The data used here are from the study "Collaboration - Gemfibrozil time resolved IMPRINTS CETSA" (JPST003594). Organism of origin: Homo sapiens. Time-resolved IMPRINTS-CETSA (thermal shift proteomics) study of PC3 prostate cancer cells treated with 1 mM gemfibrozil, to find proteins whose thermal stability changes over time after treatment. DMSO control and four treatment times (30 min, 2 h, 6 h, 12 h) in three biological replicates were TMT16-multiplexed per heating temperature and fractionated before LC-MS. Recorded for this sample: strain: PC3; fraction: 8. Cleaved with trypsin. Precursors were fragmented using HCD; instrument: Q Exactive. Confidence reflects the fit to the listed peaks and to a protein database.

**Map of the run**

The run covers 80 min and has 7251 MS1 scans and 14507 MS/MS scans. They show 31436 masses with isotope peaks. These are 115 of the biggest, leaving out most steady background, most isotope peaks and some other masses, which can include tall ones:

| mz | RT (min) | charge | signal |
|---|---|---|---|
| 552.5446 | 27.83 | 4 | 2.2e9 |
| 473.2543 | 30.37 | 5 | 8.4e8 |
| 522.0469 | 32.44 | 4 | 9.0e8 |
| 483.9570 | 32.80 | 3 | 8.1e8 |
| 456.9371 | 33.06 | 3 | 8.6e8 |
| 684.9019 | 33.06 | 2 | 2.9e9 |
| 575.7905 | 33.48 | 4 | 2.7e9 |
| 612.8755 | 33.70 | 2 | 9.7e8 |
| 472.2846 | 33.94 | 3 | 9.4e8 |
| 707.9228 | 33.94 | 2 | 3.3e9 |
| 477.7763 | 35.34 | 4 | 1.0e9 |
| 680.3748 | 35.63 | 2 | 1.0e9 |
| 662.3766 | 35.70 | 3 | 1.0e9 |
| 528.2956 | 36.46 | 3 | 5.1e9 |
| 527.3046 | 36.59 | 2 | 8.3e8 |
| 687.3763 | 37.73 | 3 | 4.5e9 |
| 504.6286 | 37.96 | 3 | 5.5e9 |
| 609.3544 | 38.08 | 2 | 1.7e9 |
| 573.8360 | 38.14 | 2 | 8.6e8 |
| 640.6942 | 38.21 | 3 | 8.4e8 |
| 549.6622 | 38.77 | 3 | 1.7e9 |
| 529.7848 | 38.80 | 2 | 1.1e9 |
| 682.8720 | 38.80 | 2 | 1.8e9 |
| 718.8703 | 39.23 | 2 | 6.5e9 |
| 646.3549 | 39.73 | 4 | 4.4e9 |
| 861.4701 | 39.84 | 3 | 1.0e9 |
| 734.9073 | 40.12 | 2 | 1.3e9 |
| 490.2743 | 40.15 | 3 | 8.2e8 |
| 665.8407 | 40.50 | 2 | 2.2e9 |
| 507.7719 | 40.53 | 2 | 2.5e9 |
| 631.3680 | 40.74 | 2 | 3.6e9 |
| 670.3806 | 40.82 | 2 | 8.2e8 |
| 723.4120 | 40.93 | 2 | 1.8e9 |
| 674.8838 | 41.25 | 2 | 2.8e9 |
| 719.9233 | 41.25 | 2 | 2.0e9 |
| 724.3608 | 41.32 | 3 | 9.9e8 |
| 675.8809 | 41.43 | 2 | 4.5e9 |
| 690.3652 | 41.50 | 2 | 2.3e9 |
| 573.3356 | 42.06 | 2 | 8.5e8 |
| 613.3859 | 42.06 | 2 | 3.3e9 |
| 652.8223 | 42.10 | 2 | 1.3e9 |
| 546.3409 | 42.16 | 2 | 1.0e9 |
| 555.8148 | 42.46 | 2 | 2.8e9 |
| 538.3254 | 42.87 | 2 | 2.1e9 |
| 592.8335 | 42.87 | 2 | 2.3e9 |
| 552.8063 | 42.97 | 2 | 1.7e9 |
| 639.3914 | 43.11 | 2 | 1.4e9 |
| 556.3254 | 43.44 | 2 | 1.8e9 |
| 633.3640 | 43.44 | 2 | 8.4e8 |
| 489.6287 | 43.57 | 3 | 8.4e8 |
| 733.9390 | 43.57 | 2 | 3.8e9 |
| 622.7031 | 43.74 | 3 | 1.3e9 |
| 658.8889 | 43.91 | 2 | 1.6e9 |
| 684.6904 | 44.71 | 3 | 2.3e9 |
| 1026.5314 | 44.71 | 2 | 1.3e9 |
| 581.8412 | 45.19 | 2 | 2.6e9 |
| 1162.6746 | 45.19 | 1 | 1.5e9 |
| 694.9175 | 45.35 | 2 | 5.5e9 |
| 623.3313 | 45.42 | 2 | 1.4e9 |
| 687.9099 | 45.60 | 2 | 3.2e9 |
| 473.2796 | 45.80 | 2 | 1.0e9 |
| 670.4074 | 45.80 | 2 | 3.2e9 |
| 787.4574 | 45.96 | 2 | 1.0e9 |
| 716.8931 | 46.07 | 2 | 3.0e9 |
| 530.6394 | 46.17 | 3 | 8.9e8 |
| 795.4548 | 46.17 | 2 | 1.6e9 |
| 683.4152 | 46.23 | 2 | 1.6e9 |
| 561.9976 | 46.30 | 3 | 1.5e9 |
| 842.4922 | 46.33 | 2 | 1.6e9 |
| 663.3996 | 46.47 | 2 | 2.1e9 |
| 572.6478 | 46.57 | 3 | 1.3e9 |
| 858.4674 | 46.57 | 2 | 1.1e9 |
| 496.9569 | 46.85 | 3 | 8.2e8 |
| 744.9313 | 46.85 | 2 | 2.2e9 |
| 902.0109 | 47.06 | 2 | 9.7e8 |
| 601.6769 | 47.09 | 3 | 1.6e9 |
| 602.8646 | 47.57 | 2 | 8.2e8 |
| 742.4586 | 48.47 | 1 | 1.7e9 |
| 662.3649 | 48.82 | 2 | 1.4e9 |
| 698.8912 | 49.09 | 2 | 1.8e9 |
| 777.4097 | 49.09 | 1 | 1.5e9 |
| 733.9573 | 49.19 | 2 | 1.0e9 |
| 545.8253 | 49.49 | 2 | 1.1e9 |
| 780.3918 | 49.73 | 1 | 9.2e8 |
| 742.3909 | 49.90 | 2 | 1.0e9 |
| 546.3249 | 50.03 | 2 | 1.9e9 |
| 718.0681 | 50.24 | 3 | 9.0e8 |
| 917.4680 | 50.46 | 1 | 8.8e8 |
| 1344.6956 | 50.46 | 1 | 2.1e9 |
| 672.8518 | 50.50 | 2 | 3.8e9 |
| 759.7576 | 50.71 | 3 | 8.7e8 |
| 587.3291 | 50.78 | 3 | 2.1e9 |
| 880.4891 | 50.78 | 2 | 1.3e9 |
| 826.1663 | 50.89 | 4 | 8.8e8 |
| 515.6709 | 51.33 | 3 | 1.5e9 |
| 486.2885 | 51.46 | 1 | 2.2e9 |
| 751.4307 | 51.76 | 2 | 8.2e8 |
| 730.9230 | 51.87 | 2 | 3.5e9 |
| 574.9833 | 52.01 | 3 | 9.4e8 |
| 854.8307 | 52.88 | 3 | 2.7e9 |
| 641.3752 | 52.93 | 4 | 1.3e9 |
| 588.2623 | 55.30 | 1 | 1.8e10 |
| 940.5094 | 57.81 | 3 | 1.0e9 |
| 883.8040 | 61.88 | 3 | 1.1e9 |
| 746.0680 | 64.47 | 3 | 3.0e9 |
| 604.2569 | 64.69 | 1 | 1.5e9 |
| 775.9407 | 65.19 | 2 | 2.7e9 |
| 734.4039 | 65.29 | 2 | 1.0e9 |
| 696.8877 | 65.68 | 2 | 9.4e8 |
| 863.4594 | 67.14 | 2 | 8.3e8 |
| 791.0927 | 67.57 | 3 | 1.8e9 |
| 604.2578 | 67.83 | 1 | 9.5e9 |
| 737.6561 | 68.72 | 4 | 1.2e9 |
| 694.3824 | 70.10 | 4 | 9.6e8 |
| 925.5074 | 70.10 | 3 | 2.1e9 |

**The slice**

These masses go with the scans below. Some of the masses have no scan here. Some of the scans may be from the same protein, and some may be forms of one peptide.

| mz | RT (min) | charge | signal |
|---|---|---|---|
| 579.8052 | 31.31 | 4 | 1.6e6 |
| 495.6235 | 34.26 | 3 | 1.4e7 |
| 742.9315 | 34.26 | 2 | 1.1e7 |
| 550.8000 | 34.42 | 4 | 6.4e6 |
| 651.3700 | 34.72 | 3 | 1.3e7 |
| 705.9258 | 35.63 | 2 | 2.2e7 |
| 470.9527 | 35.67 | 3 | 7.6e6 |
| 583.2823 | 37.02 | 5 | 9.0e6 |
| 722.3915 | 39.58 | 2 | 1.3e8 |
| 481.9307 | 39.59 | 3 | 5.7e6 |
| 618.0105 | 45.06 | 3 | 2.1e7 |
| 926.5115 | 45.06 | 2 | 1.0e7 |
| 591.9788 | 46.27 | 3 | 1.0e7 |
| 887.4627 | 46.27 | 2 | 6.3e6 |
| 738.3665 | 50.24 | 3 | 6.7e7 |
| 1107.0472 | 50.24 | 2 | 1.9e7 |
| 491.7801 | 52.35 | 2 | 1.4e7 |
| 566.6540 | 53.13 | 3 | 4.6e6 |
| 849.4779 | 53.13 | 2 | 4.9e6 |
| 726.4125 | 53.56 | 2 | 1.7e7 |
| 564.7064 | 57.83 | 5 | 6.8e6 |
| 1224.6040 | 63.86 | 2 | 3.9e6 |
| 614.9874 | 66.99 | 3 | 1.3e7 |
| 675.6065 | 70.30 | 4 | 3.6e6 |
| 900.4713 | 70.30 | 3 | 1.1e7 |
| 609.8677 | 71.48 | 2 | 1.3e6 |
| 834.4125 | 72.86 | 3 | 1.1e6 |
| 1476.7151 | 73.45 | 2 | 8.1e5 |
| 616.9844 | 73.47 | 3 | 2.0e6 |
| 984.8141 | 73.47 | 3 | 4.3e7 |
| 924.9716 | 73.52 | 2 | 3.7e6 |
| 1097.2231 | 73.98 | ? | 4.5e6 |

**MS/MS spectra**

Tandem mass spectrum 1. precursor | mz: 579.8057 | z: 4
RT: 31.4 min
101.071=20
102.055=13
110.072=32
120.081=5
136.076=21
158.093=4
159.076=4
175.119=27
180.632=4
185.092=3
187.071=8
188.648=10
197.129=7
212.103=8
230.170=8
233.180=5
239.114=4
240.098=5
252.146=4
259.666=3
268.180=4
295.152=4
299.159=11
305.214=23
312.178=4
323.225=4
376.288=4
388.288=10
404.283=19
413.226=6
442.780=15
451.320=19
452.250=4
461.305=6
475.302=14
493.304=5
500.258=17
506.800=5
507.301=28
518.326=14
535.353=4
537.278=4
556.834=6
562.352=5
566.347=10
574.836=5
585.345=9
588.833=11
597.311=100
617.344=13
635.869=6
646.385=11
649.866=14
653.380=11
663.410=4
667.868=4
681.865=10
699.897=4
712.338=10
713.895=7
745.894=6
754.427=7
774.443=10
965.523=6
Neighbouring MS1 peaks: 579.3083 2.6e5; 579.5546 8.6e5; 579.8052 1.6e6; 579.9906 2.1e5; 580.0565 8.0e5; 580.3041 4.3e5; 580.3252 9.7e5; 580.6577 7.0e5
ID: (tmtpro)-M(ox)K(tmtpro)EYGEQIDPSTHR at M+1
Estimated confidence: near certain
Peaks accounted for:
m/z 101.071: immonium Q
m/z 102.055: immonium E
m/z 110.072: immonium H
m/z 136.076: immonium Y
m/z 158.093: y1-NH3
m/z 159.076: internal-GE-CO
m/z 175.119: y1
m/z 185.092: internal-PS
m/z 187.071: internal-GE
m/z 239.114: internal-TH
m/z 295.152: y2-NH3
m/z 299.159: y5^2
m/z 305.214: whole tag
m/z 312.178: y2
m/z 413.226: y3
m/z 442.780: b2^2
m/z 452.250: b1
m/z 500.258: y4
m/z 507.301: b3^2
m/z 562.352: internal-K(tmtpro)E
m/z 588.833: b4^2
m/z 597.311: y5
m/z 617.344: b5^2
m/z 681.865: b6^2
m/z 712.338: y6
m/z 745.894: b7^2

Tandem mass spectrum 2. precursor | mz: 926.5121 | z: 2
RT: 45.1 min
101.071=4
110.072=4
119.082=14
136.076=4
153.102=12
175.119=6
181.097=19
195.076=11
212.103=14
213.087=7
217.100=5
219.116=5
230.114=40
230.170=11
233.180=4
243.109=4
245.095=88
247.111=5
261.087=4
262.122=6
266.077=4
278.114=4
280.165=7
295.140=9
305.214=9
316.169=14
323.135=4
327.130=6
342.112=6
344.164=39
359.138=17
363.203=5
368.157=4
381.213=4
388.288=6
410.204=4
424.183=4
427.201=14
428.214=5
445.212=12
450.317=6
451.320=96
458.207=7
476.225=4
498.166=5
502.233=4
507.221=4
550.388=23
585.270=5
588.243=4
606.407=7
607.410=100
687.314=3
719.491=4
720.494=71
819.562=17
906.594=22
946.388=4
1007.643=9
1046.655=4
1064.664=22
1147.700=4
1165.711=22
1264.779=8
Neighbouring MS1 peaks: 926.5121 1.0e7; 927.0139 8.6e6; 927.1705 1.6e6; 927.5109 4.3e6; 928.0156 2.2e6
ID: TQNPM(ox)VTGTSVLGVK(tmtpro)
Estimated confidence: near certain
Peaks accounted for:
m/z 101.071: immonium Q
m/z 212.103: b2-H2O
m/z 213.087: b2-NH3
m/z 217.100: internal-PM(ox)-CO
m/z 219.116: internal-M(ox)V-CO
m/z 230.114: b2
m/z 243.109: internal-QN
m/z 245.095: internal-PM(ox)
m/z 247.111: internal-M(ox)V
m/z 305.214: whole tag
m/z 327.130: b3-NH3
m/z 344.164: internal-PM(ox)V
m/z 359.138: internal-NPM(ox)
m/z 424.183: b4-NH3
m/z 445.212: internal-PM(ox)VT
m/z 451.320: y1
m/z 458.207: internal-NPM(ox)V
m/z 502.233: internal-PM(ox)VTG
m/z 550.388: y2
m/z 588.243: b5
m/z 607.410: y3
m/z 687.314: b6
m/z 720.494: y4
m/z 819.562: y5
m/z 906.594: y6
m/z 1007.643: y7
m/z 1046.655: y8-H2O
m/z 1064.664: y8
m/z 1147.700: y9-H2O
m/z 1165.711: y9
m/z 1264.779: y10

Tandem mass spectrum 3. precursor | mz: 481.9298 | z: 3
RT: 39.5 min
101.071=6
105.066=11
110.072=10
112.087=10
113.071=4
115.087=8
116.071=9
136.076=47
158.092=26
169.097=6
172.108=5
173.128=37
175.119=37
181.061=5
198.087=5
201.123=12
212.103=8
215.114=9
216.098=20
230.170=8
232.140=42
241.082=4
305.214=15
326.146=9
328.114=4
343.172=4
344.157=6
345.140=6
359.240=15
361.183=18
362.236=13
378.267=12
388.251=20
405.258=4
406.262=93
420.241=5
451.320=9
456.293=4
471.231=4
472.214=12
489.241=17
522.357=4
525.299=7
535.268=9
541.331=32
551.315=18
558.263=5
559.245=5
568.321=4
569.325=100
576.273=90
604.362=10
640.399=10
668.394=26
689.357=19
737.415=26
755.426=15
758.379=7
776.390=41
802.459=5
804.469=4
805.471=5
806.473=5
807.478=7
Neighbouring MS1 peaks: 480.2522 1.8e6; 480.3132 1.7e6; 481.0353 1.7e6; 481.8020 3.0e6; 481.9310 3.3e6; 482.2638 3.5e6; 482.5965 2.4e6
ID: (tmtpro)-TYVSLSQEGR
Estimated confidence: near certain
Peaks accounted for:
m/z 101.071: immonium Q
m/z 112.087: immonium R-NH3
m/z 136.076: immonium Y
m/z 158.092: y1-NH3
m/z 173.128: internal-SL-CO
m/z 175.119: y1
m/z 198.087: internal-SQ-H2O
m/z 201.123: internal-SL
m/z 215.114: y2-NH3
m/z 216.098: internal-SQ
m/z 232.140: y2
m/z 305.214: whole tag
m/z 343.172: y3-H2O
m/z 344.157: y3-NH3
m/z 345.140: internal-SQE
m/z 361.183: y3
m/z 378.267: a1
m/z 406.262: b1
m/z 471.231: y4-H2O
m/z 472.214: y4-NH3
m/z 489.241: y4
m/z 541.331: a2
m/z 551.315: b2-H2O
m/z 558.263: y5-H2O
m/z 559.245: y5-NH3
m/z 569.325: b2
m/z 576.273: y5
m/z 640.399: a3
m/z 668.394: b3
m/z 689.357: y6
m/z 737.415: b4-H2O
m/z 755.426: b4
m/z 758.379: y7-H2O
m/z 776.390: y7

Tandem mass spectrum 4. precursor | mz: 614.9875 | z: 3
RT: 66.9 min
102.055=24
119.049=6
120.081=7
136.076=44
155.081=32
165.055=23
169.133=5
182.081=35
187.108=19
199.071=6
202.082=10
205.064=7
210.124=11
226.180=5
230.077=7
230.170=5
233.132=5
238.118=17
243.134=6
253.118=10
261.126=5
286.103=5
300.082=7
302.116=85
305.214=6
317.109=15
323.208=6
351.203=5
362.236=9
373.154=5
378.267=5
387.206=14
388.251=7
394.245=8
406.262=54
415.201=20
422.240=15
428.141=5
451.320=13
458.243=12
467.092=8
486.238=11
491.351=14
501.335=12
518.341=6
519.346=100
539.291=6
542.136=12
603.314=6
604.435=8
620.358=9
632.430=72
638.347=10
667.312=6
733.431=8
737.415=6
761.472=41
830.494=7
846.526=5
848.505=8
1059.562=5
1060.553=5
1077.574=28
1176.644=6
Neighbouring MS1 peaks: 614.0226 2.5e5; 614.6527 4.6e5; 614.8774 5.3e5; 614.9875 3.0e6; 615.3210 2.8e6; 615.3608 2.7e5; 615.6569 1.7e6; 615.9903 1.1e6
ID: (tmtpro)-TILESNDVPGM(ox)LAY
Estimated confidence: likely
Next best: (tmtpro)-TILESNDVP(ox)GMLAY [long shot]
The doubt is over which residue is modified.
Peaks accounted for (first sequence):
m/z 102.055: immonium E
m/z 136.076: immonium Y
m/z 155.081: internal-PG
m/z 182.081: y1
m/z 202.082: internal-SN
m/z 205.064: internal-GM(ox)
m/z 230.077: internal-ND
m/z 233.132: internal-M(ox)L-CO
m/z 243.134: internal-LE
m/z 253.118: y2
m/z 261.126: internal-M(ox)L
m/z 302.116: internal-PGM(ox)
m/z 305.214: whole tag
m/z 317.109: internal-SND
m/z 378.267: a1
m/z 406.262: b1
m/z 415.201: internal-PGM(ox)L
m/z 486.238: internal-PGM(ox)LA
m/z 491.351: a2
m/z 501.335: b2-H2O
m/z 519.346: b2
m/z 603.314: y6-CH4SO
m/z 604.435: a3
m/z 632.430: b3
m/z 667.312: y6
m/z 761.472: b4
m/z 830.494: b5-H2O
m/z 848.505: b5
m/z 1059.562: b7-H2O
m/z 1060.553: b7-NH3
m/z 1077.574: b7
m/z 1176.644: b8

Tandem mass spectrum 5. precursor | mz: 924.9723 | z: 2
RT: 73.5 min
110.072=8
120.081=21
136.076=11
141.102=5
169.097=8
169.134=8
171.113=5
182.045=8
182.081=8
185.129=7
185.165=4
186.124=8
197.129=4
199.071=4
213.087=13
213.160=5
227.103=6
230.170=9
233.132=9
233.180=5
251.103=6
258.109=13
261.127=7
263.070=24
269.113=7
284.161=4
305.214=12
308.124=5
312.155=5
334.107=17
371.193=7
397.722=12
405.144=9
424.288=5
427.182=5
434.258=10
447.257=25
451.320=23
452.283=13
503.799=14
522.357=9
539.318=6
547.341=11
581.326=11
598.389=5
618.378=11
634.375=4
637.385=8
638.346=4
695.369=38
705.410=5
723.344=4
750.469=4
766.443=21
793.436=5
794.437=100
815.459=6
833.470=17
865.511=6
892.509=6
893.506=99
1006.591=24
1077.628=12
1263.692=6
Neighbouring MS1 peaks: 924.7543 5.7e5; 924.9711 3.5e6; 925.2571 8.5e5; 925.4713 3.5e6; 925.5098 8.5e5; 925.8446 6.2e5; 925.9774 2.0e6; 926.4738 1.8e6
ID: (tmtpro)-FEGGVVIAADM(ox)LGSY
Estimated confidence: near certain
Peaks accounted for:
m/z 120.081: immonium F
m/z 136.076: immonium Y
m/z 171.113: internal-LG
m/z 182.081: y1
m/z 185.129: internal-IA
m/z 185.165: internal-VI-CO
m/z 213.160: internal-VI
m/z 233.132: internal-M(ox)L-CO
m/z 251.103: y2-H2O
m/z 258.109: internal-AAD
m/z 261.127: internal-M(ox)L
m/z 263.070: internal-DM(ox)
m/z 269.113: y2
m/z 305.214: whole tag
m/z 308.124: y3-H2O
m/z 334.107: internal-ADM(ox)
m/z 371.193: internal-IAAD
m/z 405.144: internal-AADM(ox)
m/z 424.288: a1
m/z 452.283: b1
m/z 581.326: b2
m/z 638.346: b3
m/z 695.369: b4
m/z 766.443: a5
m/z 794.437: b5
m/z 865.511: a6
m/z 893.506: b6
m/z 1006.591: b7
m/z 1077.628: b8
m/z 1263.692: b10

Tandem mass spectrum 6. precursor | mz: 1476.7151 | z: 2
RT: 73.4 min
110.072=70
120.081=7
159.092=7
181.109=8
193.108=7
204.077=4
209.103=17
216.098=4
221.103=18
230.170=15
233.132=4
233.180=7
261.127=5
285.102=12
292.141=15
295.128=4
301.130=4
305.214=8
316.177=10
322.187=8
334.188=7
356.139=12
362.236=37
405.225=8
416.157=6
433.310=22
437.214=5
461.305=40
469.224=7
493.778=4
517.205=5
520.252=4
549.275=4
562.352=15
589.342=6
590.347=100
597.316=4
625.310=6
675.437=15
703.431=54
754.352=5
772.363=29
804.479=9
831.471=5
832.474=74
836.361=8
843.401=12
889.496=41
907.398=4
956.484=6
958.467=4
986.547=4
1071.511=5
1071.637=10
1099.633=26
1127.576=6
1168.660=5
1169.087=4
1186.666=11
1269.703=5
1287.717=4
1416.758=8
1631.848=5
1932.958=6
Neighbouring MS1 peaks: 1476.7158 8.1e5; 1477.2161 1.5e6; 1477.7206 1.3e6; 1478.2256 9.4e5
ID: (tmtpro)-GVEIEGPLSTETNWDIAHM(ox)ISGFE
Estimated confidence: near certain
Peaks accounted for:
m/z 110.072: immonium H
m/z 120.081: immonium F
m/z 159.092: immonium W
m/z 181.109: internal-AH-CO
m/z 209.103: internal-AH
m/z 216.098: internal-TN
m/z 233.132: internal-M(ox)I-CO
m/z 261.127: internal-M(ox)I
m/z 285.102: internal-HM(ox)
m/z 295.128: y2
m/z 301.130: internal-NW
m/z 305.214: whole tag
m/z 322.187: internal-IAH
m/z 356.139: internal-AHM(ox)
m/z 362.236: b1
m/z 416.157: internal-NWD
m/z 433.310: a2
m/z 437.214: internal-DIAH
m/z 461.305: b2
m/z 469.224: internal-IAHM(ox)
m/z 517.205: internal-TNWD
m/z 562.352: a3
m/z 590.347: b3
m/z 675.437: a4
m/z 703.431: b4
m/z 772.363: y7-CH4SO
m/z 804.479: a5
m/z 832.474: b5
m/z 836.361: y7
m/z 843.401: y8-CH4SO
m/z 889.496: b6
m/z 907.398: y8
m/z 956.484: y9-CH4SO
m/z 986.547: b7
m/z 1071.511: y10-CH4SO
m/z 1071.637: a8
m/z 1099.633: b8
m/z 1127.576: b18^2
m/z 1168.660: b9-H2O
m/z 1186.666: b9
m/z 1269.703: b10-H2O
m/z 1287.717: b10
m/z 1416.758: b11
m/z 1631.848: b13
m/z 1932.958: b15

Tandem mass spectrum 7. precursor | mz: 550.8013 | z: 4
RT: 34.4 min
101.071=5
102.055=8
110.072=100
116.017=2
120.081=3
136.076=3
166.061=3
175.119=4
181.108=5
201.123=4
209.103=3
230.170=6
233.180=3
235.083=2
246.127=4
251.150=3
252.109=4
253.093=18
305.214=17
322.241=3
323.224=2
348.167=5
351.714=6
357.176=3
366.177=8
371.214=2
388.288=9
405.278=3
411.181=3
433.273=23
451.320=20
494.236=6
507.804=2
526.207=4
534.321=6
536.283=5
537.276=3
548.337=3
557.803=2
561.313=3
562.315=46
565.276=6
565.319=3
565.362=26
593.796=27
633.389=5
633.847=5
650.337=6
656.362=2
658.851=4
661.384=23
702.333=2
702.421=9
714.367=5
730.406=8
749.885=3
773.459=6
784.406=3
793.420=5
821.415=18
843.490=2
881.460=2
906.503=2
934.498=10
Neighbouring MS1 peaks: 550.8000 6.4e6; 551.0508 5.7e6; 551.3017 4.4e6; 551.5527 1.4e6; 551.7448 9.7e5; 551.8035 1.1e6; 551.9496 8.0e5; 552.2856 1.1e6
ID: (tmtpro)-QEVC(cam)IHDLQAHNK(tmtpro)
Estimated confidence: near certain
Peaks accounted for:
m/z 101.071: immonium Q
m/z 102.055: immonium E
m/z 110.072: immonium H
m/z 181.108: internal-AH-CO
m/z 209.103: internal-AH
m/z 251.150: internal-IH
m/z 252.109: internal-HN
m/z 253.093: internal-HD
m/z 305.214: whole tag
m/z 351.714: y3^2
m/z 357.176: internal-DLQ
m/z 366.177: internal-IHD
m/z 405.278: a1
m/z 411.181: internal-C(cam)IH
m/z 433.273: b1
m/z 451.320: y1
m/z 494.236: internal-HDLQ
m/z 507.804: y6^2
m/z 526.207: internal-C(cam)IHD
m/z 534.321: a2
m/z 536.283: b6^2
m/z 548.337: y2-NH3
m/z 562.315: b2
m/z 565.319: y7^2
m/z 565.362: y2
m/z 593.796: b7^2
m/z 633.389: a3
m/z 633.847: y8^2
m/z 650.337: b8^2
m/z 661.384: b3
m/z 702.421: y3
m/z 714.367: b9^2
m/z 749.885: b10^2
m/z 773.459: y4
m/z 793.420: a4
m/z 821.415: b4
m/z 906.503: a5
m/z 934.498: b5

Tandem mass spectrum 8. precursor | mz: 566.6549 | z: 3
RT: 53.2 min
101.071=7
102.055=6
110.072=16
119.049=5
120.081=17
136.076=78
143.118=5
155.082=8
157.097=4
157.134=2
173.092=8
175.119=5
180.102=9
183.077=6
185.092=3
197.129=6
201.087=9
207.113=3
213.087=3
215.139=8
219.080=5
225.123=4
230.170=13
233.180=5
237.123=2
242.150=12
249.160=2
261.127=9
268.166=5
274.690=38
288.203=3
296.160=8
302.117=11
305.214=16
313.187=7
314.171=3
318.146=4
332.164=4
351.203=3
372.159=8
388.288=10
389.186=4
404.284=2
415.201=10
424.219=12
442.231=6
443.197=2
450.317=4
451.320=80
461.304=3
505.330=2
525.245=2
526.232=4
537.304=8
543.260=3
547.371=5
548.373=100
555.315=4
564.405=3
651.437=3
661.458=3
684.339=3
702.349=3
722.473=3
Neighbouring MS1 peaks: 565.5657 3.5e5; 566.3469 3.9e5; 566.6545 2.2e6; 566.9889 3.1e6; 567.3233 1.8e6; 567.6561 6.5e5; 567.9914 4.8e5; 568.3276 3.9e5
ID: EALQLM(ox)ATYLPK(tmtpro)
Estimated confidence: near certain
Peaks accounted for:
m/z 101.071: immonium Q
m/z 102.055: a1
m/z 136.076: immonium Y
m/z 173.092: a2
m/z 183.077: b2-H2O
m/z 201.087: b2
m/z 219.080: internal-M(ox)A
m/z 242.150: internal-LQ
m/z 261.127: internal-LM(ox)
m/z 274.690: y2^2
m/z 296.160: b3-H2O
m/z 305.214: whole tag
m/z 313.187: internal-ALQ
m/z 314.171: b3
m/z 332.164: internal-LM(ox)A
m/z 389.186: internal-QLM(ox)
m/z 424.219: b4-H2O
m/z 442.231: b4
m/z 451.320: y1
m/z 537.304: b5-H2O
m/z 548.373: y2
m/z 555.315: b5
m/z 661.458: y3
m/z 684.339: b6-H2O
m/z 702.349: b6

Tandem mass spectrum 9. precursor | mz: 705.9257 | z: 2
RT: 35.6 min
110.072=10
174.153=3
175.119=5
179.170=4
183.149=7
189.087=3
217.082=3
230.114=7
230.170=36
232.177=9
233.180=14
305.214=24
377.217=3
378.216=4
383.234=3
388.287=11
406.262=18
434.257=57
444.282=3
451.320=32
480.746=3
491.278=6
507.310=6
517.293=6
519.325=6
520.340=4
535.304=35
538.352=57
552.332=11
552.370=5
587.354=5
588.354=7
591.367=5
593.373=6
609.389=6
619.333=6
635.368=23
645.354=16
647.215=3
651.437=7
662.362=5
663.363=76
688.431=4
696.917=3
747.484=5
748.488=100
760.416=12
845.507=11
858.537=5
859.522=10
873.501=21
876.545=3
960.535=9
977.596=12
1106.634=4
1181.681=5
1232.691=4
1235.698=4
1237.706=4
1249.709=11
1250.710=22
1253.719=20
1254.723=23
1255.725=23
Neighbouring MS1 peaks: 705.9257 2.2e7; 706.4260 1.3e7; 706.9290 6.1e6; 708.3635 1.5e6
ID: (tmtpro)-ETQPISK(tmtpro)
Estimated confidence: near certain
Peaks accounted for:
m/z 230.114: internal-TQ
m/z 305.214: whole tag
m/z 406.262: a1
m/z 434.257: b1
m/z 451.320: y1
m/z 507.310: a2
m/z 517.293: b2-H2O
m/z 520.340: y2-H2O
m/z 535.304: b2
m/z 538.352: y2
m/z 635.368: a3
m/z 645.354: b3-H2O
m/z 651.437: y3
m/z 663.363: b3
m/z 696.917: parent-H2O^2
m/z 748.488: y4
m/z 760.416: b4
m/z 845.507: a5
m/z 858.537: y5-H2O
m/z 859.522: y5-NH3
m/z 873.501: b5
m/z 876.545: y5
m/z 960.535: b6
m/z 977.596: y6

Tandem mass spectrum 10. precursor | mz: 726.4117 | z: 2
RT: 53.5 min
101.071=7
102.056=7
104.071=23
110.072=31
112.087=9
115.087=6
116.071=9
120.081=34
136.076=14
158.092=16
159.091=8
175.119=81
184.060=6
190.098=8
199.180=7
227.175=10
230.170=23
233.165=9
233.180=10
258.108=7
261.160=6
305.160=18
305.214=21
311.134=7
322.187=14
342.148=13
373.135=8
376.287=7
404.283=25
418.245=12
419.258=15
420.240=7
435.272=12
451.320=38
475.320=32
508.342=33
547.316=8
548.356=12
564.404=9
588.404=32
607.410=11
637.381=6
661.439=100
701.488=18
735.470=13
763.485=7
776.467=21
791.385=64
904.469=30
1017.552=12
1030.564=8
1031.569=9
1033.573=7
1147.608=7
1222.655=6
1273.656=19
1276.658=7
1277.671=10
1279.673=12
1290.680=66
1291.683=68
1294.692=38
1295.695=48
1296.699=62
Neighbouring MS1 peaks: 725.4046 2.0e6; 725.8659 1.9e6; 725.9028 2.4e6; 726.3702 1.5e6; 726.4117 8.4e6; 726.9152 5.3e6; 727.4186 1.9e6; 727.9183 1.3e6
ID: (tmtpro)-NQEDIILFR
Estimated confidence: near certain
Peaks accounted for:
m/z 101.071: immonium Q
m/z 102.056: immonium E
m/z 112.087: immonium R-NH3
m/z 120.081: immonium F
m/z 158.092: y1-NH3
m/z 175.119: y1
m/z 305.160: y2-NH3
m/z 305.214: whole tag
m/z 322.187: y2
m/z 373.135: internal-QED
m/z 418.245: y3-NH3
m/z 419.258: b1
m/z 435.272: y3
m/z 547.316: b2
m/z 548.356: y4
m/z 661.439: y5
m/z 776.467: y6
m/z 791.385: b4
m/z 904.469: b5
m/z 1017.552: b6
m/z 1033.573: y8

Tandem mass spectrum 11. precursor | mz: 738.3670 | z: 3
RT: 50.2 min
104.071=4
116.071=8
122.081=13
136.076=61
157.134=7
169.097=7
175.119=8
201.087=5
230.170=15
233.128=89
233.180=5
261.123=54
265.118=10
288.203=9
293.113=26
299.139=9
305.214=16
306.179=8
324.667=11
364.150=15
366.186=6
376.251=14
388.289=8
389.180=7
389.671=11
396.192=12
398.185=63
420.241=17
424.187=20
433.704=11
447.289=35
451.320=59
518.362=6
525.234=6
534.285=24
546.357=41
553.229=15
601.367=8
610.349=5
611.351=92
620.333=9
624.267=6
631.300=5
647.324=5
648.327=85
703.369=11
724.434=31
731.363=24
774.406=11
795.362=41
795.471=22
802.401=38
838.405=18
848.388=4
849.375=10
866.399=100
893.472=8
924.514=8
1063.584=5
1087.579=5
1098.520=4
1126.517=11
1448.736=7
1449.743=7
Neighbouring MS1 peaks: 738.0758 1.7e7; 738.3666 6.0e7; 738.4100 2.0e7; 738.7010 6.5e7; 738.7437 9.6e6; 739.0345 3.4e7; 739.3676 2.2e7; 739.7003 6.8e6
ID: (tmtpro)-DNNM(ox)APYYEALC(cam)K(tmtpro)
Estimated confidence: near certain
Peaks accounted for:
m/z 136.076: immonium Y
m/z 169.097: internal-AP
m/z 201.087: internal-EA
m/z 233.128: internal-PY-CO
m/z 261.123: internal-PY
m/z 265.118: internal-YE-CO
m/z 293.113: internal-YE
m/z 305.214: whole tag
m/z 306.179: y2^2
m/z 364.150: internal-YEA
m/z 420.241: b1
m/z 424.187: internal-PYY
m/z 451.320: y1
m/z 534.285: b2
m/z 553.229: internal-PYYE
m/z 611.351: y2
m/z 620.333: a3
m/z 624.267: internal-PYYEA
m/z 631.300: b3-NH3
m/z 648.327: b3
m/z 724.434: y3
m/z 731.363: b4-CH4SO
m/z 795.362: b4
m/z 795.471: y4
m/z 802.401: b5-CH4SO
m/z 838.405: a5
m/z 848.388: b5-H2O
m/z 849.375: b5-NH3
m/z 866.399: b5
m/z 924.514: y5
m/z 1087.579: y6
m/z 1098.520: a7
m/z 1126.517: b7

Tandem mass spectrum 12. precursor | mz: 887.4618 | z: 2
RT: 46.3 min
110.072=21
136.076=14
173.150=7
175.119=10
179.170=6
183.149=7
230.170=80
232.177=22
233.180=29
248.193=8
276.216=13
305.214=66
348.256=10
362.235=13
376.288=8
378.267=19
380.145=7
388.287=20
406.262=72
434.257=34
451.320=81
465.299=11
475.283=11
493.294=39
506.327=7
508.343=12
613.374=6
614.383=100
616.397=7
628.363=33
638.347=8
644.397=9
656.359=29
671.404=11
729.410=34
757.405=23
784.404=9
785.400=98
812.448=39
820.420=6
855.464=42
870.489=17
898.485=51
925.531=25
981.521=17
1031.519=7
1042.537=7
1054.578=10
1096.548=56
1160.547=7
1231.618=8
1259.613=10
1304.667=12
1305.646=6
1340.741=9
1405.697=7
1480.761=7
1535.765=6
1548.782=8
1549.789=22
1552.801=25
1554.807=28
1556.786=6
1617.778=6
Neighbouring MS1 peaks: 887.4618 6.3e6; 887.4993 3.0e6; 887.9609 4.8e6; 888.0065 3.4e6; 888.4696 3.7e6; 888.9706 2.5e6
ID: (tmtpro)-TSYELM(ox)DYK(tmtpro)
Estimated confidence: near certain
Peaks accounted for:
m/z 136.076: immonium Y
m/z 305.214: whole tag
m/z 378.267: a1
m/z 380.145: internal-SYE
m/z 406.262: b1
m/z 451.320: y1
m/z 465.299: a2
m/z 475.283: b2-H2O
m/z 493.294: b2
m/z 614.383: y2
m/z 628.363: a3
m/z 638.347: b3-H2O
m/z 656.359: b3
m/z 729.410: y3
m/z 757.405: a4
m/z 785.400: b4
m/z 812.448: y4-CH4SO
m/z 855.464: parent-CH4SO^2
m/z 870.489: a5
m/z 898.485: b5
m/z 925.531: y5-CH4SO
m/z 981.521: b6-CH4SO
m/z 1054.578: y6-CH4SO
m/z 1096.548: b7-CH4SO
m/z 1160.547: b7
m/z 1259.613: b8-CH4SO
m/z 1304.667: y8-CH4SO

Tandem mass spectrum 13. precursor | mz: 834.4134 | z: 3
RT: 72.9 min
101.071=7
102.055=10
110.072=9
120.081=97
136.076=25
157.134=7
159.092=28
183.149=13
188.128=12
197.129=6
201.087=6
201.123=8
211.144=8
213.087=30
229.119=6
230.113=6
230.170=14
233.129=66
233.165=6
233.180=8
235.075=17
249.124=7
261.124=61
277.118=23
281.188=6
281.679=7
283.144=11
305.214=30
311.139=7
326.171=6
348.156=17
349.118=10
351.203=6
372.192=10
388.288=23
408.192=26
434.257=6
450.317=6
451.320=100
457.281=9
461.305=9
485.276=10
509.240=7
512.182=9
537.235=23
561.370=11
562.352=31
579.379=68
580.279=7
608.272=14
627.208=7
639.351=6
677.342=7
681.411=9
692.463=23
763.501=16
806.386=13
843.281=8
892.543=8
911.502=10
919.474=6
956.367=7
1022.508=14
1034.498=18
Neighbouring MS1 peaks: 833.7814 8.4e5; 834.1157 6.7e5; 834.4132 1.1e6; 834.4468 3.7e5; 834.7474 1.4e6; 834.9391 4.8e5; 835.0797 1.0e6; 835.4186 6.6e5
ID: M(ox)SNYDTDLFVPYFEAIQK(tmtpro)
Estimated confidence: near certain
Peaks accounted for:
m/z 101.071: immonium Q
m/z 102.055: immonium E
m/z 120.081: immonium F
m/z 136.076: immonium Y
m/z 235.075: b2
m/z 281.679: y2-NH3^2
m/z 305.214: whole tag
m/z 348.156: internal-FEA
m/z 349.118: b3
m/z 408.192: internal-PYF
m/z 451.320: y1
m/z 457.281: internal-LFVP
m/z 512.182: b4
m/z 537.235: internal-PYFE
m/z 561.370: y2-H2O
m/z 562.352: y2-NH3
m/z 579.379: y2
m/z 608.272: internal-PYFEA
m/z 627.208: b5
m/z 692.463: y3
m/z 763.501: y4
m/z 843.281: b7
m/z 892.543: y5
m/z 956.367: b8

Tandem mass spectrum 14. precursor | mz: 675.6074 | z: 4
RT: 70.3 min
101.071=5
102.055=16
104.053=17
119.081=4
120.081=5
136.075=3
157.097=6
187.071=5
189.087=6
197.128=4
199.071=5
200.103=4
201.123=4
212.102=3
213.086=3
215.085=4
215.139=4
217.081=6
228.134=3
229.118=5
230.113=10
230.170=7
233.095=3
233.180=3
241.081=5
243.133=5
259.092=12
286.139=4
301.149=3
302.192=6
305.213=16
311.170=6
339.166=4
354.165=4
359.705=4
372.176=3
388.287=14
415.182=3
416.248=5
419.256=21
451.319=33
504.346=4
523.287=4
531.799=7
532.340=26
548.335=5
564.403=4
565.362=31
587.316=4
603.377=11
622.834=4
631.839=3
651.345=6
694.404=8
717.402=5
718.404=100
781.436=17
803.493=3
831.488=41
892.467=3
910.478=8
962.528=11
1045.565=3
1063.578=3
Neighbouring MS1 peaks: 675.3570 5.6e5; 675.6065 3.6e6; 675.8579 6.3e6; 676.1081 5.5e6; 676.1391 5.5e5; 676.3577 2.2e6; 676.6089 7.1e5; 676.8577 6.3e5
ID: (tmtpro)-NIADLMTQAGVEELESENK(tmtpro)
Estimated confidence: near certain
Peaks accounted for:
m/z 101.071: immonium Q
m/z 102.055: immonium E
m/z 104.053: immonium M
m/z 157.097: internal-GV
m/z 187.071: internal-AD
m/z 189.087: internal-ES-CO
m/z 199.071: internal-ES-H2O
m/z 200.103: internal-QA
m/z 201.123: internal-DL-CO
m/z 212.102: internal-TQ-H2O
m/z 215.085: internal-MT-H2O
m/z 215.139: internal-EL-CO
m/z 217.081: internal-ES
m/z 228.134: internal-AGV
m/z 229.118: internal-DL
m/z 230.113: internal-TQ
m/z 233.095: internal-MT
m/z 241.081: internal-EE-H2O
m/z 243.133: internal-EL
m/z 259.092: internal-EE
m/z 286.139: internal-GVE
m/z 301.149: internal-TQA
m/z 305.213: whole tag
m/z 354.165: internal-EEL-H2O
m/z 372.176: internal-EEL
m/z 415.182: internal-GVEE
m/z 419.256: b1
m/z 451.319: y1
m/z 504.346: a2
m/z 532.340: b2
m/z 548.335: y2-NH3
m/z 565.362: y2
m/z 603.377: b3
m/z 694.404: y3
m/z 718.404: b4
m/z 781.436: y4
m/z 803.493: a5
m/z 831.488: b5
m/z 892.467: y5-H2O
m/z 910.478: y5
m/z 962.528: b6
m/z 1045.565: b7-H2O
m/z 1063.578: b7

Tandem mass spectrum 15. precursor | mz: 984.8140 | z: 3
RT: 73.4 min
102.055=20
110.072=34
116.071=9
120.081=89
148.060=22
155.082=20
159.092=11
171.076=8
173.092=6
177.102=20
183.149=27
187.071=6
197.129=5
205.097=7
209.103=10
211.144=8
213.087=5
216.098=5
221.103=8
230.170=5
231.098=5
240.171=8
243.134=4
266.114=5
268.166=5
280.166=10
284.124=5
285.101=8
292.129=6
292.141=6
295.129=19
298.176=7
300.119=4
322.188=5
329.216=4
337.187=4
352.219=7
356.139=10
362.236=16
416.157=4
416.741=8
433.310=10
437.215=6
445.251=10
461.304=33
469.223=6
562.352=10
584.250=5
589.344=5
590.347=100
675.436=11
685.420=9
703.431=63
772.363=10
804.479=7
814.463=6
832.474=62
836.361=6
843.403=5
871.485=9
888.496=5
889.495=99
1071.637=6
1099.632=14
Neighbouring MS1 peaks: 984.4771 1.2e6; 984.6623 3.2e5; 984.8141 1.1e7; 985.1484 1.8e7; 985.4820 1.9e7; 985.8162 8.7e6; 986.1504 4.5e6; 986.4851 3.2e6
Same neutral mass as scan 6, in a different charge state and at about the same time. The peaks in common include scan 6's b2, b3, b4, b5, b6, b8, y2 and y7.
ID: (tmtpro)-GVEIEGPLSTETNWDIAHM(ox)ISGFE
Estimated confidence: very likely
Peaks accounted for:
m/z 102.055: immonium E
m/z 110.072: immonium H
m/z 120.081: immonium F
m/z 148.060: y1
m/z 155.082: internal-GP
m/z 159.092: immonium W
m/z 177.102: internal-GF-CO
m/z 183.149: internal-PL-CO
m/z 187.071: internal-EG
m/z 205.097: internal-GF
m/z 209.103: internal-AH
m/z 211.144: internal-PL
m/z 213.087: internal-TE-H2O
m/z 216.098: internal-TN
m/z 231.098: internal-TE
m/z 243.134: internal-EI
m/z 266.114: internal-EGP-H2O
m/z 268.166: internal-GPL
m/z 280.166: internal-PLS-H2O
m/z 284.124: internal-EGP
m/z 285.101: internal-HM(ox)
m/z 292.129: internal-SGF
m/z 295.129: y2
m/z 298.176: internal-PLS
m/z 322.188: internal-IAH
m/z 356.139: internal-AHM(ox)
m/z 362.236: b1
m/z 416.157: internal-NWD
m/z 433.310: a2
m/z 437.215: internal-DIAH
m/z 461.304: b2
m/z 469.223: internal-IAHM(ox)
m/z 562.352: a3
m/z 590.347: b3
m/z 675.436: a4
m/z 685.420: b4-H2O
m/z 703.431: b4
m/z 772.363: y7-CH4SO
m/z 804.479: a5
m/z 814.463: b5-H2O
m/z 832.474: b5
m/z 836.361: y7
m/z 843.403: y8-CH4SO
m/z 871.485: b6-H2O
m/z 889.495: b6
m/z 1071.637: a8
m/z 1099.632: b8

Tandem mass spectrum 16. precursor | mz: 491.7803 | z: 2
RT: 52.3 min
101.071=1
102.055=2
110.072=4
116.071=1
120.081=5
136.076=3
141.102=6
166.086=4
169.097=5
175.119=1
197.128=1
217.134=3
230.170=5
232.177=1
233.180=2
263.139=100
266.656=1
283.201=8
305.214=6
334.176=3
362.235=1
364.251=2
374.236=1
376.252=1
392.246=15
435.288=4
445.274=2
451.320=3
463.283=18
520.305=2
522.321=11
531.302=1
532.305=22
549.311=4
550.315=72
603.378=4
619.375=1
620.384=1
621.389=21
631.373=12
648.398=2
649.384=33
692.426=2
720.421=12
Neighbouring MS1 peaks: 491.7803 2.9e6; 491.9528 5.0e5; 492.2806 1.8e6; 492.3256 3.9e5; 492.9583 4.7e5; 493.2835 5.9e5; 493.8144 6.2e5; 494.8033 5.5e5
ID: (tmtpro)-SASVAPF
Estimated confidence: near certain
Peaks accounted for:
m/z 120.081: immonium F
m/z 141.102: internal-AP-CO
m/z 166.086: y1
m/z 169.097: internal-AP
m/z 263.139: y2
m/z 305.214: whole tag
m/z 334.176: y3
m/z 364.251: a1
m/z 392.246: b1
m/z 435.288: a2
m/z 445.274: b2-H2O
m/z 463.283: b2
m/z 522.321: a3
m/z 532.305: b3-H2O
m/z 550.315: b3
m/z 621.389: a4
m/z 631.373: b4-H2O
m/z 649.384: b4
m/z 692.426: a5
m/z 720.421: b5

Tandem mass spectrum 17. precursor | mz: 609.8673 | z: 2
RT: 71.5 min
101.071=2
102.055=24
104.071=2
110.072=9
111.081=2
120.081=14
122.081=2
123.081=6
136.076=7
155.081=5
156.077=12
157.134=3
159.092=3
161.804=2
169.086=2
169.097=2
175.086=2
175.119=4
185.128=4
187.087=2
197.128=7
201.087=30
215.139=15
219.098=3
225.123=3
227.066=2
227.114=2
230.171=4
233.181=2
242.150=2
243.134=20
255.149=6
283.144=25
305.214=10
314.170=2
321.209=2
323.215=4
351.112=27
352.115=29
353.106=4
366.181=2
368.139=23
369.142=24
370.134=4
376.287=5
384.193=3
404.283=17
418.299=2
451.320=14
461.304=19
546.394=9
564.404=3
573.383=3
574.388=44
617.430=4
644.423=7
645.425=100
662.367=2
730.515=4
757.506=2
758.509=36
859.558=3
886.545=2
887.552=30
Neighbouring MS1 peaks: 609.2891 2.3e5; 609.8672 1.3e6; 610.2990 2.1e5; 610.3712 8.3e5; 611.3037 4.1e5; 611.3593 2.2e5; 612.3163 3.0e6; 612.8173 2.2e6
ID: (tmtpro)-VGLALELEA
Estimated confidence: very likely
Peaks accounted for:
m/z 102.055: immonium E
m/z 157.134: internal-LA-CO
m/z 185.128: internal-LA
m/z 201.087: y2-H2O
m/z 215.139: internal-LE-CO
m/z 219.098: y2
m/z 225.123: internal-LE-H2O
m/z 242.150: internal-GLA
m/z 243.134: internal-LE
m/z 305.214: whole tag
m/z 314.170: y3-H2O
m/z 376.287: a1
m/z 404.283: b1
m/z 461.304: b2
m/z 546.394: a3
m/z 574.388: b3
m/z 617.430: a4
m/z 645.425: b4
m/z 730.515: a5
m/z 758.509: b5
m/z 859.558: a6
m/z 887.552: b6

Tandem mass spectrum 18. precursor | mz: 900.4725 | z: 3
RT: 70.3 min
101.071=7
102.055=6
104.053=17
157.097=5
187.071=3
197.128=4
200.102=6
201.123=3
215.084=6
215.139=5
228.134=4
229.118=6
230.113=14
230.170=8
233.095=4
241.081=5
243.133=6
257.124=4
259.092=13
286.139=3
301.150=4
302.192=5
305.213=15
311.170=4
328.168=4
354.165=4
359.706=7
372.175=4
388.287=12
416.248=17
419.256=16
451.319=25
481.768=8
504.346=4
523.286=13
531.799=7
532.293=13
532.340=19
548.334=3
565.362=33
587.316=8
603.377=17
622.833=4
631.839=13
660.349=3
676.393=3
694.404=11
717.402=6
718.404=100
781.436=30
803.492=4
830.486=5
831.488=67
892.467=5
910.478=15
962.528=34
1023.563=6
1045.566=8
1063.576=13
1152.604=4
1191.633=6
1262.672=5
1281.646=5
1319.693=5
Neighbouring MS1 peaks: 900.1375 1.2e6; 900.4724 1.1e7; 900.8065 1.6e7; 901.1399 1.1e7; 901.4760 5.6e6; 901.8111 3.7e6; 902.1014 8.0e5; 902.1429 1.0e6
The same neutral mass as scan 14, at another charge and at about the same time. Recurring here: scan 14's b5, b6, b7, y1, y2, y3, y4 and y5.
ID: (tmtpro)-NIADLMTQAGVEELESENK(tmtpro)
Estimated confidence: near certain
Peaks accounted for:
m/z 101.071: immonium Q
m/z 102.055: immonium E
m/z 104.053: immonium M
m/z 157.097: internal-GV
m/z 187.071: internal-AD
m/z 200.102: internal-QA
m/z 201.123: internal-DL-CO
m/z 215.084: internal-MT-H2O
m/z 215.139: internal-EL-CO
m/z 228.134: internal-AGV
m/z 229.118: internal-DL
m/z 230.113: internal-TQ
m/z 233.095: internal-MT
m/z 241.081: internal-EE-H2O
m/z 243.133: internal-EL
m/z 257.124: internal-QAG
m/z 259.092: internal-EE
m/z 286.139: internal-GVE
m/z 301.150: internal-TQA
m/z 305.213: whole tag
m/z 354.165: internal-EEL-H2O
m/z 372.175: internal-EEL
m/z 419.256: b1
m/z 451.319: y1
m/z 504.346: a2
m/z 532.340: b2
m/z 548.334: y2-NH3
m/z 565.362: y2
m/z 603.377: b3
m/z 676.393: y3-H2O
m/z 694.404: y3
m/z 718.404: b4
m/z 781.436: y4
m/z 803.492: a5
m/z 831.488: b5
m/z 892.467: y5-H2O
m/z 910.478: y5
m/z 962.528: b6
m/z 1023.563: y6
m/z 1045.566: b7-H2O
m/z 1063.576: b7
m/z 1152.604: y7
m/z 1191.633: b8
m/z 1262.672: b9
m/z 1281.646: y8
m/z 1319.693: b10

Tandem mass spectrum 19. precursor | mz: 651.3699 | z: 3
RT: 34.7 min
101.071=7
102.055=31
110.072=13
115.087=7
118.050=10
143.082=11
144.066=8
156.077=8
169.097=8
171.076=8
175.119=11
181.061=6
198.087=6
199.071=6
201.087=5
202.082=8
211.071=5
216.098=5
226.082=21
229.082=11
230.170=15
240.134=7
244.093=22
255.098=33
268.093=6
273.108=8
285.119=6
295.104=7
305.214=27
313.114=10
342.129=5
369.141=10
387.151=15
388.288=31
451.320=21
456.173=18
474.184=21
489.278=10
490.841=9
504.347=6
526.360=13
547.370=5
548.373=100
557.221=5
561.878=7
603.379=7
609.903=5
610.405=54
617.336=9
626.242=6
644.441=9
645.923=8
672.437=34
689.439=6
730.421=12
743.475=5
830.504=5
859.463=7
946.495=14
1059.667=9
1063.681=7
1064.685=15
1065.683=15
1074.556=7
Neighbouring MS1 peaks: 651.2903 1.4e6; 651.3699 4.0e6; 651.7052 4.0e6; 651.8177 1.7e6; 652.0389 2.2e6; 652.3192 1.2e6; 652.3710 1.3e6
ID: (ac)-TENSTSAPAAK(tmtpro)PK(tmtpro)
Estimated confidence: near certain
Peaks accounted for:
m/z 102.055: immonium E
m/z 144.066: b1
m/z 240.134: internal-APA
m/z 255.098: b2-H2O
m/z 273.108: b2
m/z 305.214: whole tag
m/z 369.141: b3-H2O
m/z 387.151: b3
m/z 451.320: y1
m/z 456.173: b4-H2O
m/z 474.184: b4
m/z 490.841: y3^2
m/z 526.360: y4^2
m/z 548.373: y2
m/z 557.221: b5-H2O
m/z 561.878: y5^2
m/z 610.405: y6^2
m/z 645.923: y7^2
m/z 672.437: internal-PAAK(tmtpro)
m/z 689.439: y8^2

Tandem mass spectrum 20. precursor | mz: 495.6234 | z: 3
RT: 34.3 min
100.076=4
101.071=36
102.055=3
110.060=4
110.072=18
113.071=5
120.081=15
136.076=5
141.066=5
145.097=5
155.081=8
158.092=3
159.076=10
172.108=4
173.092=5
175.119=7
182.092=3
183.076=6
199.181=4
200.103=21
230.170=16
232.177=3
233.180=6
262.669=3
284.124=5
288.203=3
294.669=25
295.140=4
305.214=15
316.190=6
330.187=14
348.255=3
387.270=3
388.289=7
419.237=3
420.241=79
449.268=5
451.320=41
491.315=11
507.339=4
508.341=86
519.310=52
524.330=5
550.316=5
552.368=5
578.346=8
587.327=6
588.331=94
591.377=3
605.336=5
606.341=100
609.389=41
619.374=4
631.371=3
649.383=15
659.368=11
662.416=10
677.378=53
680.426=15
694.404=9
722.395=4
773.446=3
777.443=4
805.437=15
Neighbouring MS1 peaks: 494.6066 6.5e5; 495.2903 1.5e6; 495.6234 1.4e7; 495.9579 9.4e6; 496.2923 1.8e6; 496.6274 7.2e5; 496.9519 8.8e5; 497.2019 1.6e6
ID: (tmtpro)-DVSAQATGK(tmtpro)
Estimated confidence: near certain
Peaks accounted for:
m/z 101.071: immonium Q
m/z 141.066: internal-SA-H2O
m/z 145.097: internal-AT-CO
m/z 155.081: internal-AT-H2O
m/z 159.076: internal-SA
m/z 172.108: internal-AQ-CO
m/z 173.092: internal-AT
m/z 200.103: internal-AQ
m/z 305.214: whole tag
m/z 420.241: b1
m/z 451.320: y1
m/z 491.315: a2
m/z 508.341: y2
m/z 519.310: b2
m/z 578.346: a3
m/z 588.331: b3-H2O
m/z 591.377: y3-H2O
m/z 606.341: b3
m/z 609.389: y3
m/z 649.383: a4
m/z 659.368: b4-H2O
m/z 662.416: y4-H2O
m/z 677.378: b4
m/z 680.426: y4
m/z 777.443: a5
m/z 805.437: b5

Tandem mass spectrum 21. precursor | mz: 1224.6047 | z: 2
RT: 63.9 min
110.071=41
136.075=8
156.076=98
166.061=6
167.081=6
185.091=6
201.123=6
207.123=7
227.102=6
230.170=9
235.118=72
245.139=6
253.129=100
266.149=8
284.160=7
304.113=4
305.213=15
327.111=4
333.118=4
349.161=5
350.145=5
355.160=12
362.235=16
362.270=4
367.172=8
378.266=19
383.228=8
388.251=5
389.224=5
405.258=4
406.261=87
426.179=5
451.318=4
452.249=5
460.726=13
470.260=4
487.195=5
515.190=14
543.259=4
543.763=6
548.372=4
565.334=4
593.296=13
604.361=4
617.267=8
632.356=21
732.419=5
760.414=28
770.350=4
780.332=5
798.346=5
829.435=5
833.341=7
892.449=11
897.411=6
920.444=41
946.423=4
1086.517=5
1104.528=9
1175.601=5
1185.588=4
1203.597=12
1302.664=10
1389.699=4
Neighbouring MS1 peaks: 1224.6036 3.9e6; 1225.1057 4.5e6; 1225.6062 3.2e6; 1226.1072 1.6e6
ID: (tmtpro)-TPEQC(cam)PSVVSLLSESYNPH
Estimated confidence: near certain
Peaks accounted for:
m/z 110.071: immonium H
m/z 136.075: immonium Y
m/z 156.076: y1
m/z 167.081: internal-PS-H2O
m/z 185.091: internal-PS
m/z 201.123: internal-SL
m/z 227.102: internal-PE
m/z 235.118: y2-H2O
m/z 253.129: y2
m/z 266.149: internal-PSV-H2O
m/z 284.160: internal-PSV
m/z 304.113: internal-SES
m/z 305.213: whole tag
m/z 349.161: y3-H2O
m/z 350.145: y3-NH3
m/z 355.160: internal-PEQ
m/z 367.172: y3
m/z 378.266: a1
m/z 383.228: internal-PSVV
m/z 406.261: b1
m/z 470.260: internal-PSVVS
m/z 515.190: internal-PEQC(cam)
m/z 604.361: a3
m/z 617.267: y5
m/z 632.356: b3
m/z 732.419: a4
m/z 760.414: b4
m/z 833.341: y7
m/z 892.449: a5
m/z 920.444: b5
m/z 946.423: y8
m/z 1086.517: b7-H2O
m/z 1104.528: b7
m/z 1175.601: a8
m/z 1185.588: b8-H2O
m/z 1203.597: b8
m/z 1302.664: b9
m/z 1389.699: b10

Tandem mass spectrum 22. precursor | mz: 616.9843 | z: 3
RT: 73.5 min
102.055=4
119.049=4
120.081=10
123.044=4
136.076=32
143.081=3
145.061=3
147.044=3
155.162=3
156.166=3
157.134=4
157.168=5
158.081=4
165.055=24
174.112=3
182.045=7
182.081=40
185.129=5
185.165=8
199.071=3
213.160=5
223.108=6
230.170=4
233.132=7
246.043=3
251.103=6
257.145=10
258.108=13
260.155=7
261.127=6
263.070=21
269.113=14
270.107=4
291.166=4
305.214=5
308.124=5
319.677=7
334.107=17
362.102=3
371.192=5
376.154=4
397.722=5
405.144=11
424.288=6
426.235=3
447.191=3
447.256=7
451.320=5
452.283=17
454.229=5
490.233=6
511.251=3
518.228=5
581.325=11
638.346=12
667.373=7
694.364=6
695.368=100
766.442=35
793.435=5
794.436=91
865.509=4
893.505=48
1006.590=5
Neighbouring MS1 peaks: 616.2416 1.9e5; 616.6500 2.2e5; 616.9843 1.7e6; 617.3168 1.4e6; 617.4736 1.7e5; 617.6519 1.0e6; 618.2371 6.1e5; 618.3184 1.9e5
The same neutral mass as scan 5, in a different charge state and at about the same time. Shared peaks include that scan's b2, b3, b4, b5, b6, b7, y1 and y2.
ID: (tmtpro)-FEGGVVIAADM(ox)LGSY
Estimated confidence: near certain
Peaks accounted for:
m/z 102.055: immonium E
m/z 120.081: immonium F
m/z 136.076: immonium Y
m/z 143.081: internal-AA
m/z 145.061: internal-GS
m/z 157.134: internal-IA-CO
m/z 182.081: y1
m/z 185.129: internal-IA
m/z 185.165: internal-VI-CO
m/z 213.160: internal-VI
m/z 233.132: internal-M(ox)L-CO
m/z 251.103: y2-H2O
m/z 258.108: internal-AAD
m/z 261.127: internal-M(ox)L
m/z 263.070: internal-DM(ox)
m/z 269.113: y2
m/z 305.214: whole tag
m/z 308.124: y3-H2O
m/z 334.107: internal-ADM(ox)
m/z 371.192: internal-IAAD
m/z 376.154: internal-DM(ox)L
m/z 405.144: internal-AADM(ox)
m/z 424.288: a1
m/z 447.191: internal-ADM(ox)L
m/z 452.283: b1
m/z 581.325: b2
m/z 638.346: b3
m/z 667.373: a4
m/z 695.368: b4
m/z 766.442: a5
m/z 794.436: b5
m/z 865.509: a6
m/z 893.505: b6
m/z 1006.590: b7

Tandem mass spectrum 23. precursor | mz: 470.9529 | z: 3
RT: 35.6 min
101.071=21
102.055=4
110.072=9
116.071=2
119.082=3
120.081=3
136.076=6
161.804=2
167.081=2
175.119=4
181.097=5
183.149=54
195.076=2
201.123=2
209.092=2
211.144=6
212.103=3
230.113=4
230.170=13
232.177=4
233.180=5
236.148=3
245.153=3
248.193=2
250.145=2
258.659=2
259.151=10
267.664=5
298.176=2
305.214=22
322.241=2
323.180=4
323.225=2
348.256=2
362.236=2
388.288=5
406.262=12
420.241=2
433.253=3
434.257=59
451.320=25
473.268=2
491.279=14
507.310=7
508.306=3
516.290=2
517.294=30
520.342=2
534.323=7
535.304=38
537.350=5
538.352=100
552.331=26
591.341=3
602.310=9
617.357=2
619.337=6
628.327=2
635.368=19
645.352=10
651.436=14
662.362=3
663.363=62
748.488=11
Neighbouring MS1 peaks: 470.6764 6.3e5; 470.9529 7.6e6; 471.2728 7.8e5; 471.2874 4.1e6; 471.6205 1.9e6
The same neutral mass as scan 9, at another charge and at about the same time. Shared peaks include that scan's b1, b2, b3, y1, y2, y3 and y4.
ID: (tmtpro)-ETQPISK(tmtpro)
Estimated confidence: near certain
Peaks accounted for:
m/z 101.071: immonium Q
m/z 102.055: immonium E
m/z 183.149: internal-PI-CO
m/z 201.123: internal-IS
m/z 211.144: internal-PI
m/z 212.103: internal-TQ-H2O
m/z 230.113: internal-TQ
m/z 298.176: internal-PIS
m/z 305.214: whole tag
m/z 406.262: a1
m/z 434.257: b1
m/z 451.320: y1
m/z 507.310: a2
m/z 517.294: b2-H2O
m/z 520.342: y2-H2O
m/z 535.304: b2
m/z 538.352: y2
m/z 635.368: a3
m/z 645.352: b3-H2O
m/z 651.436: y3
m/z 663.363: b3
m/z 748.488: y4

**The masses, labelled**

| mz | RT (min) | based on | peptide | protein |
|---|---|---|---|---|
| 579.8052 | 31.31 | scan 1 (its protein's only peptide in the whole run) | (tmtpro)-M(ox)K(tmtpro)EYGEQIDPSTHR at M+1 | CNPY2 (rests on one peptide) |
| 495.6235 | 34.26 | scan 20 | (tmtpro)-DVSAQATGK(tmtpro) | AARS1 |
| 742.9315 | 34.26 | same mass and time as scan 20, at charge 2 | (tmtpro)-DVSAQATGK(tmtpro) | AARS1 |
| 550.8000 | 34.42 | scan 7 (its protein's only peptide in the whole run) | (tmtpro)-QEVC(cam)IHDLQAHNK(tmtpro) | TBL1X (rests on one peptide) |
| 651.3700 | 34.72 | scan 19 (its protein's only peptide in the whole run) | (ac)-TENSTSAPAAK(tmtpro)PK(tmtpro) | H1-0 (rests on one peptide) |
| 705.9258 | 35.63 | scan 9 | (tmtpro)-ETQPISK(tmtpro) | XPNPEP1 |
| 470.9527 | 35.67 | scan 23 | (tmtpro)-ETQPISK(tmtpro) | XPNPEP1 |
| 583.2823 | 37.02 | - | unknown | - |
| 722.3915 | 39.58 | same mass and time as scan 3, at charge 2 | (tmtpro)-TYVSLSQEGR | ACOT7 |
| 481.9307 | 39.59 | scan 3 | (tmtpro)-TYVSLSQEGR | ACOT7 |
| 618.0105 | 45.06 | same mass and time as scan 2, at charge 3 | TQNPM(ox)VTGTSVLGVK(tmtpro) | PSMB4 |
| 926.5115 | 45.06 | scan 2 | TQNPM(ox)VTGTSVLGVK(tmtpro) | PSMB4 |
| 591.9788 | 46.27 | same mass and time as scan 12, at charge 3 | (tmtpro)-TSYELM(ox)DYK(tmtpro) | PSMD6 |
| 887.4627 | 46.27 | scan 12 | (tmtpro)-TSYELM(ox)DYK(tmtpro) | PSMD6 |
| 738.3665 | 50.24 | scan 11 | (tmtpro)-DNNM(ox)APYYEALC(cam)K(tmtpro) | PSMD6 |
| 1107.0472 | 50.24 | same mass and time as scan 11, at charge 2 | (tmtpro)-DNNM(ox)APYYEALC(cam)K(tmtpro) | PSMD6 |
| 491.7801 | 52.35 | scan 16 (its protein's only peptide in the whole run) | (tmtpro)-SASVAPF | NUP153 (rests on one peptide) |
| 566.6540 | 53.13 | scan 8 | EALQLM(ox)ATYLPK(tmtpro) | PSMD1 |
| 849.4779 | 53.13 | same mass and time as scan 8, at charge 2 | EALQLM(ox)ATYLPK(tmtpro) | PSMD1 |
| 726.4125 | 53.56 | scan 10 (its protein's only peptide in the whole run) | (tmtpro)-NQEDIILFR | UPF3B (rests on one peptide) |
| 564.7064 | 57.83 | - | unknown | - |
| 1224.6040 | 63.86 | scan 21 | (tmtpro)-TPEQC(cam)PSVVSLLSESYNPH | PSMD1 |
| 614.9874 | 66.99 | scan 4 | (tmtpro)-TILESNDVPGM(ox)LAY (site uncertain) | PSMD1 |
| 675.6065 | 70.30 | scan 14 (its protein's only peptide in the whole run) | (tmtpro)-NIADLMTQAGVEELESENK(tmtpro) | HSBP1 (rests on one peptide) |
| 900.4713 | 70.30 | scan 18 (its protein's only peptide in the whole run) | (tmtpro)-NIADLMTQAGVEELESENK(tmtpro) | HSBP1 (rests on one peptide) |
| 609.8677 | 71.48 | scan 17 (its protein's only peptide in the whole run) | (tmtpro)-VGLALELEA | VDAC2 (rests on one peptide) |
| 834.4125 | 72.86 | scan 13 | M(ox)SNYDTDLFVPYFEAIQK(tmtpro) | AARS1 |
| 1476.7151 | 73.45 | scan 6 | (tmtpro)-GVEIEGPLSTETNWDIAHM(ox)ISGFE | PSMB4 |
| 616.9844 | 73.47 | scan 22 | (tmtpro)-FEGGVVIAADM(ox)LGSY | PSMB4 |
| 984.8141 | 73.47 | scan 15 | (tmtpro)-GVEIEGPLSTETNWDIAHM(ox)ISGFE | PSMB4 |
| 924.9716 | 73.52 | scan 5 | (tmtpro)-FEGGVVIAADM(ox)LGSY | PSMB4 |
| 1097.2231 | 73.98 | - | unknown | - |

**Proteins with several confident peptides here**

- Scans 2, 5, 6, 15 and 22: 3 peptides of Proteasome subunit beta type-4 (PSMB4, P28070). These scans cover residues 46-75 and 241-264 of its 264 residues.
- Scans 4, 8 and 21: 3 peptides of 26S proteasome non-ATPase regulatory subunit 1 (PSMD1, Q99460). These scans cover residues 166-179, 418-429 and 629-647 of its 953 residues.
- Scans 11 and 12: 2 peptides of 26S proteasome non-ATPase regulatory subunit 6 (PSMD6, Q15008). These scans cover residues 47-59 and 209-217 of its 389 residues.
- Scans 13 and 20: 2 peptides of Alanine--tRNA ligase, cytoplasmic (AARS1, P49588). These scans cover residues 255-272 and 935-943 of its 968 residues.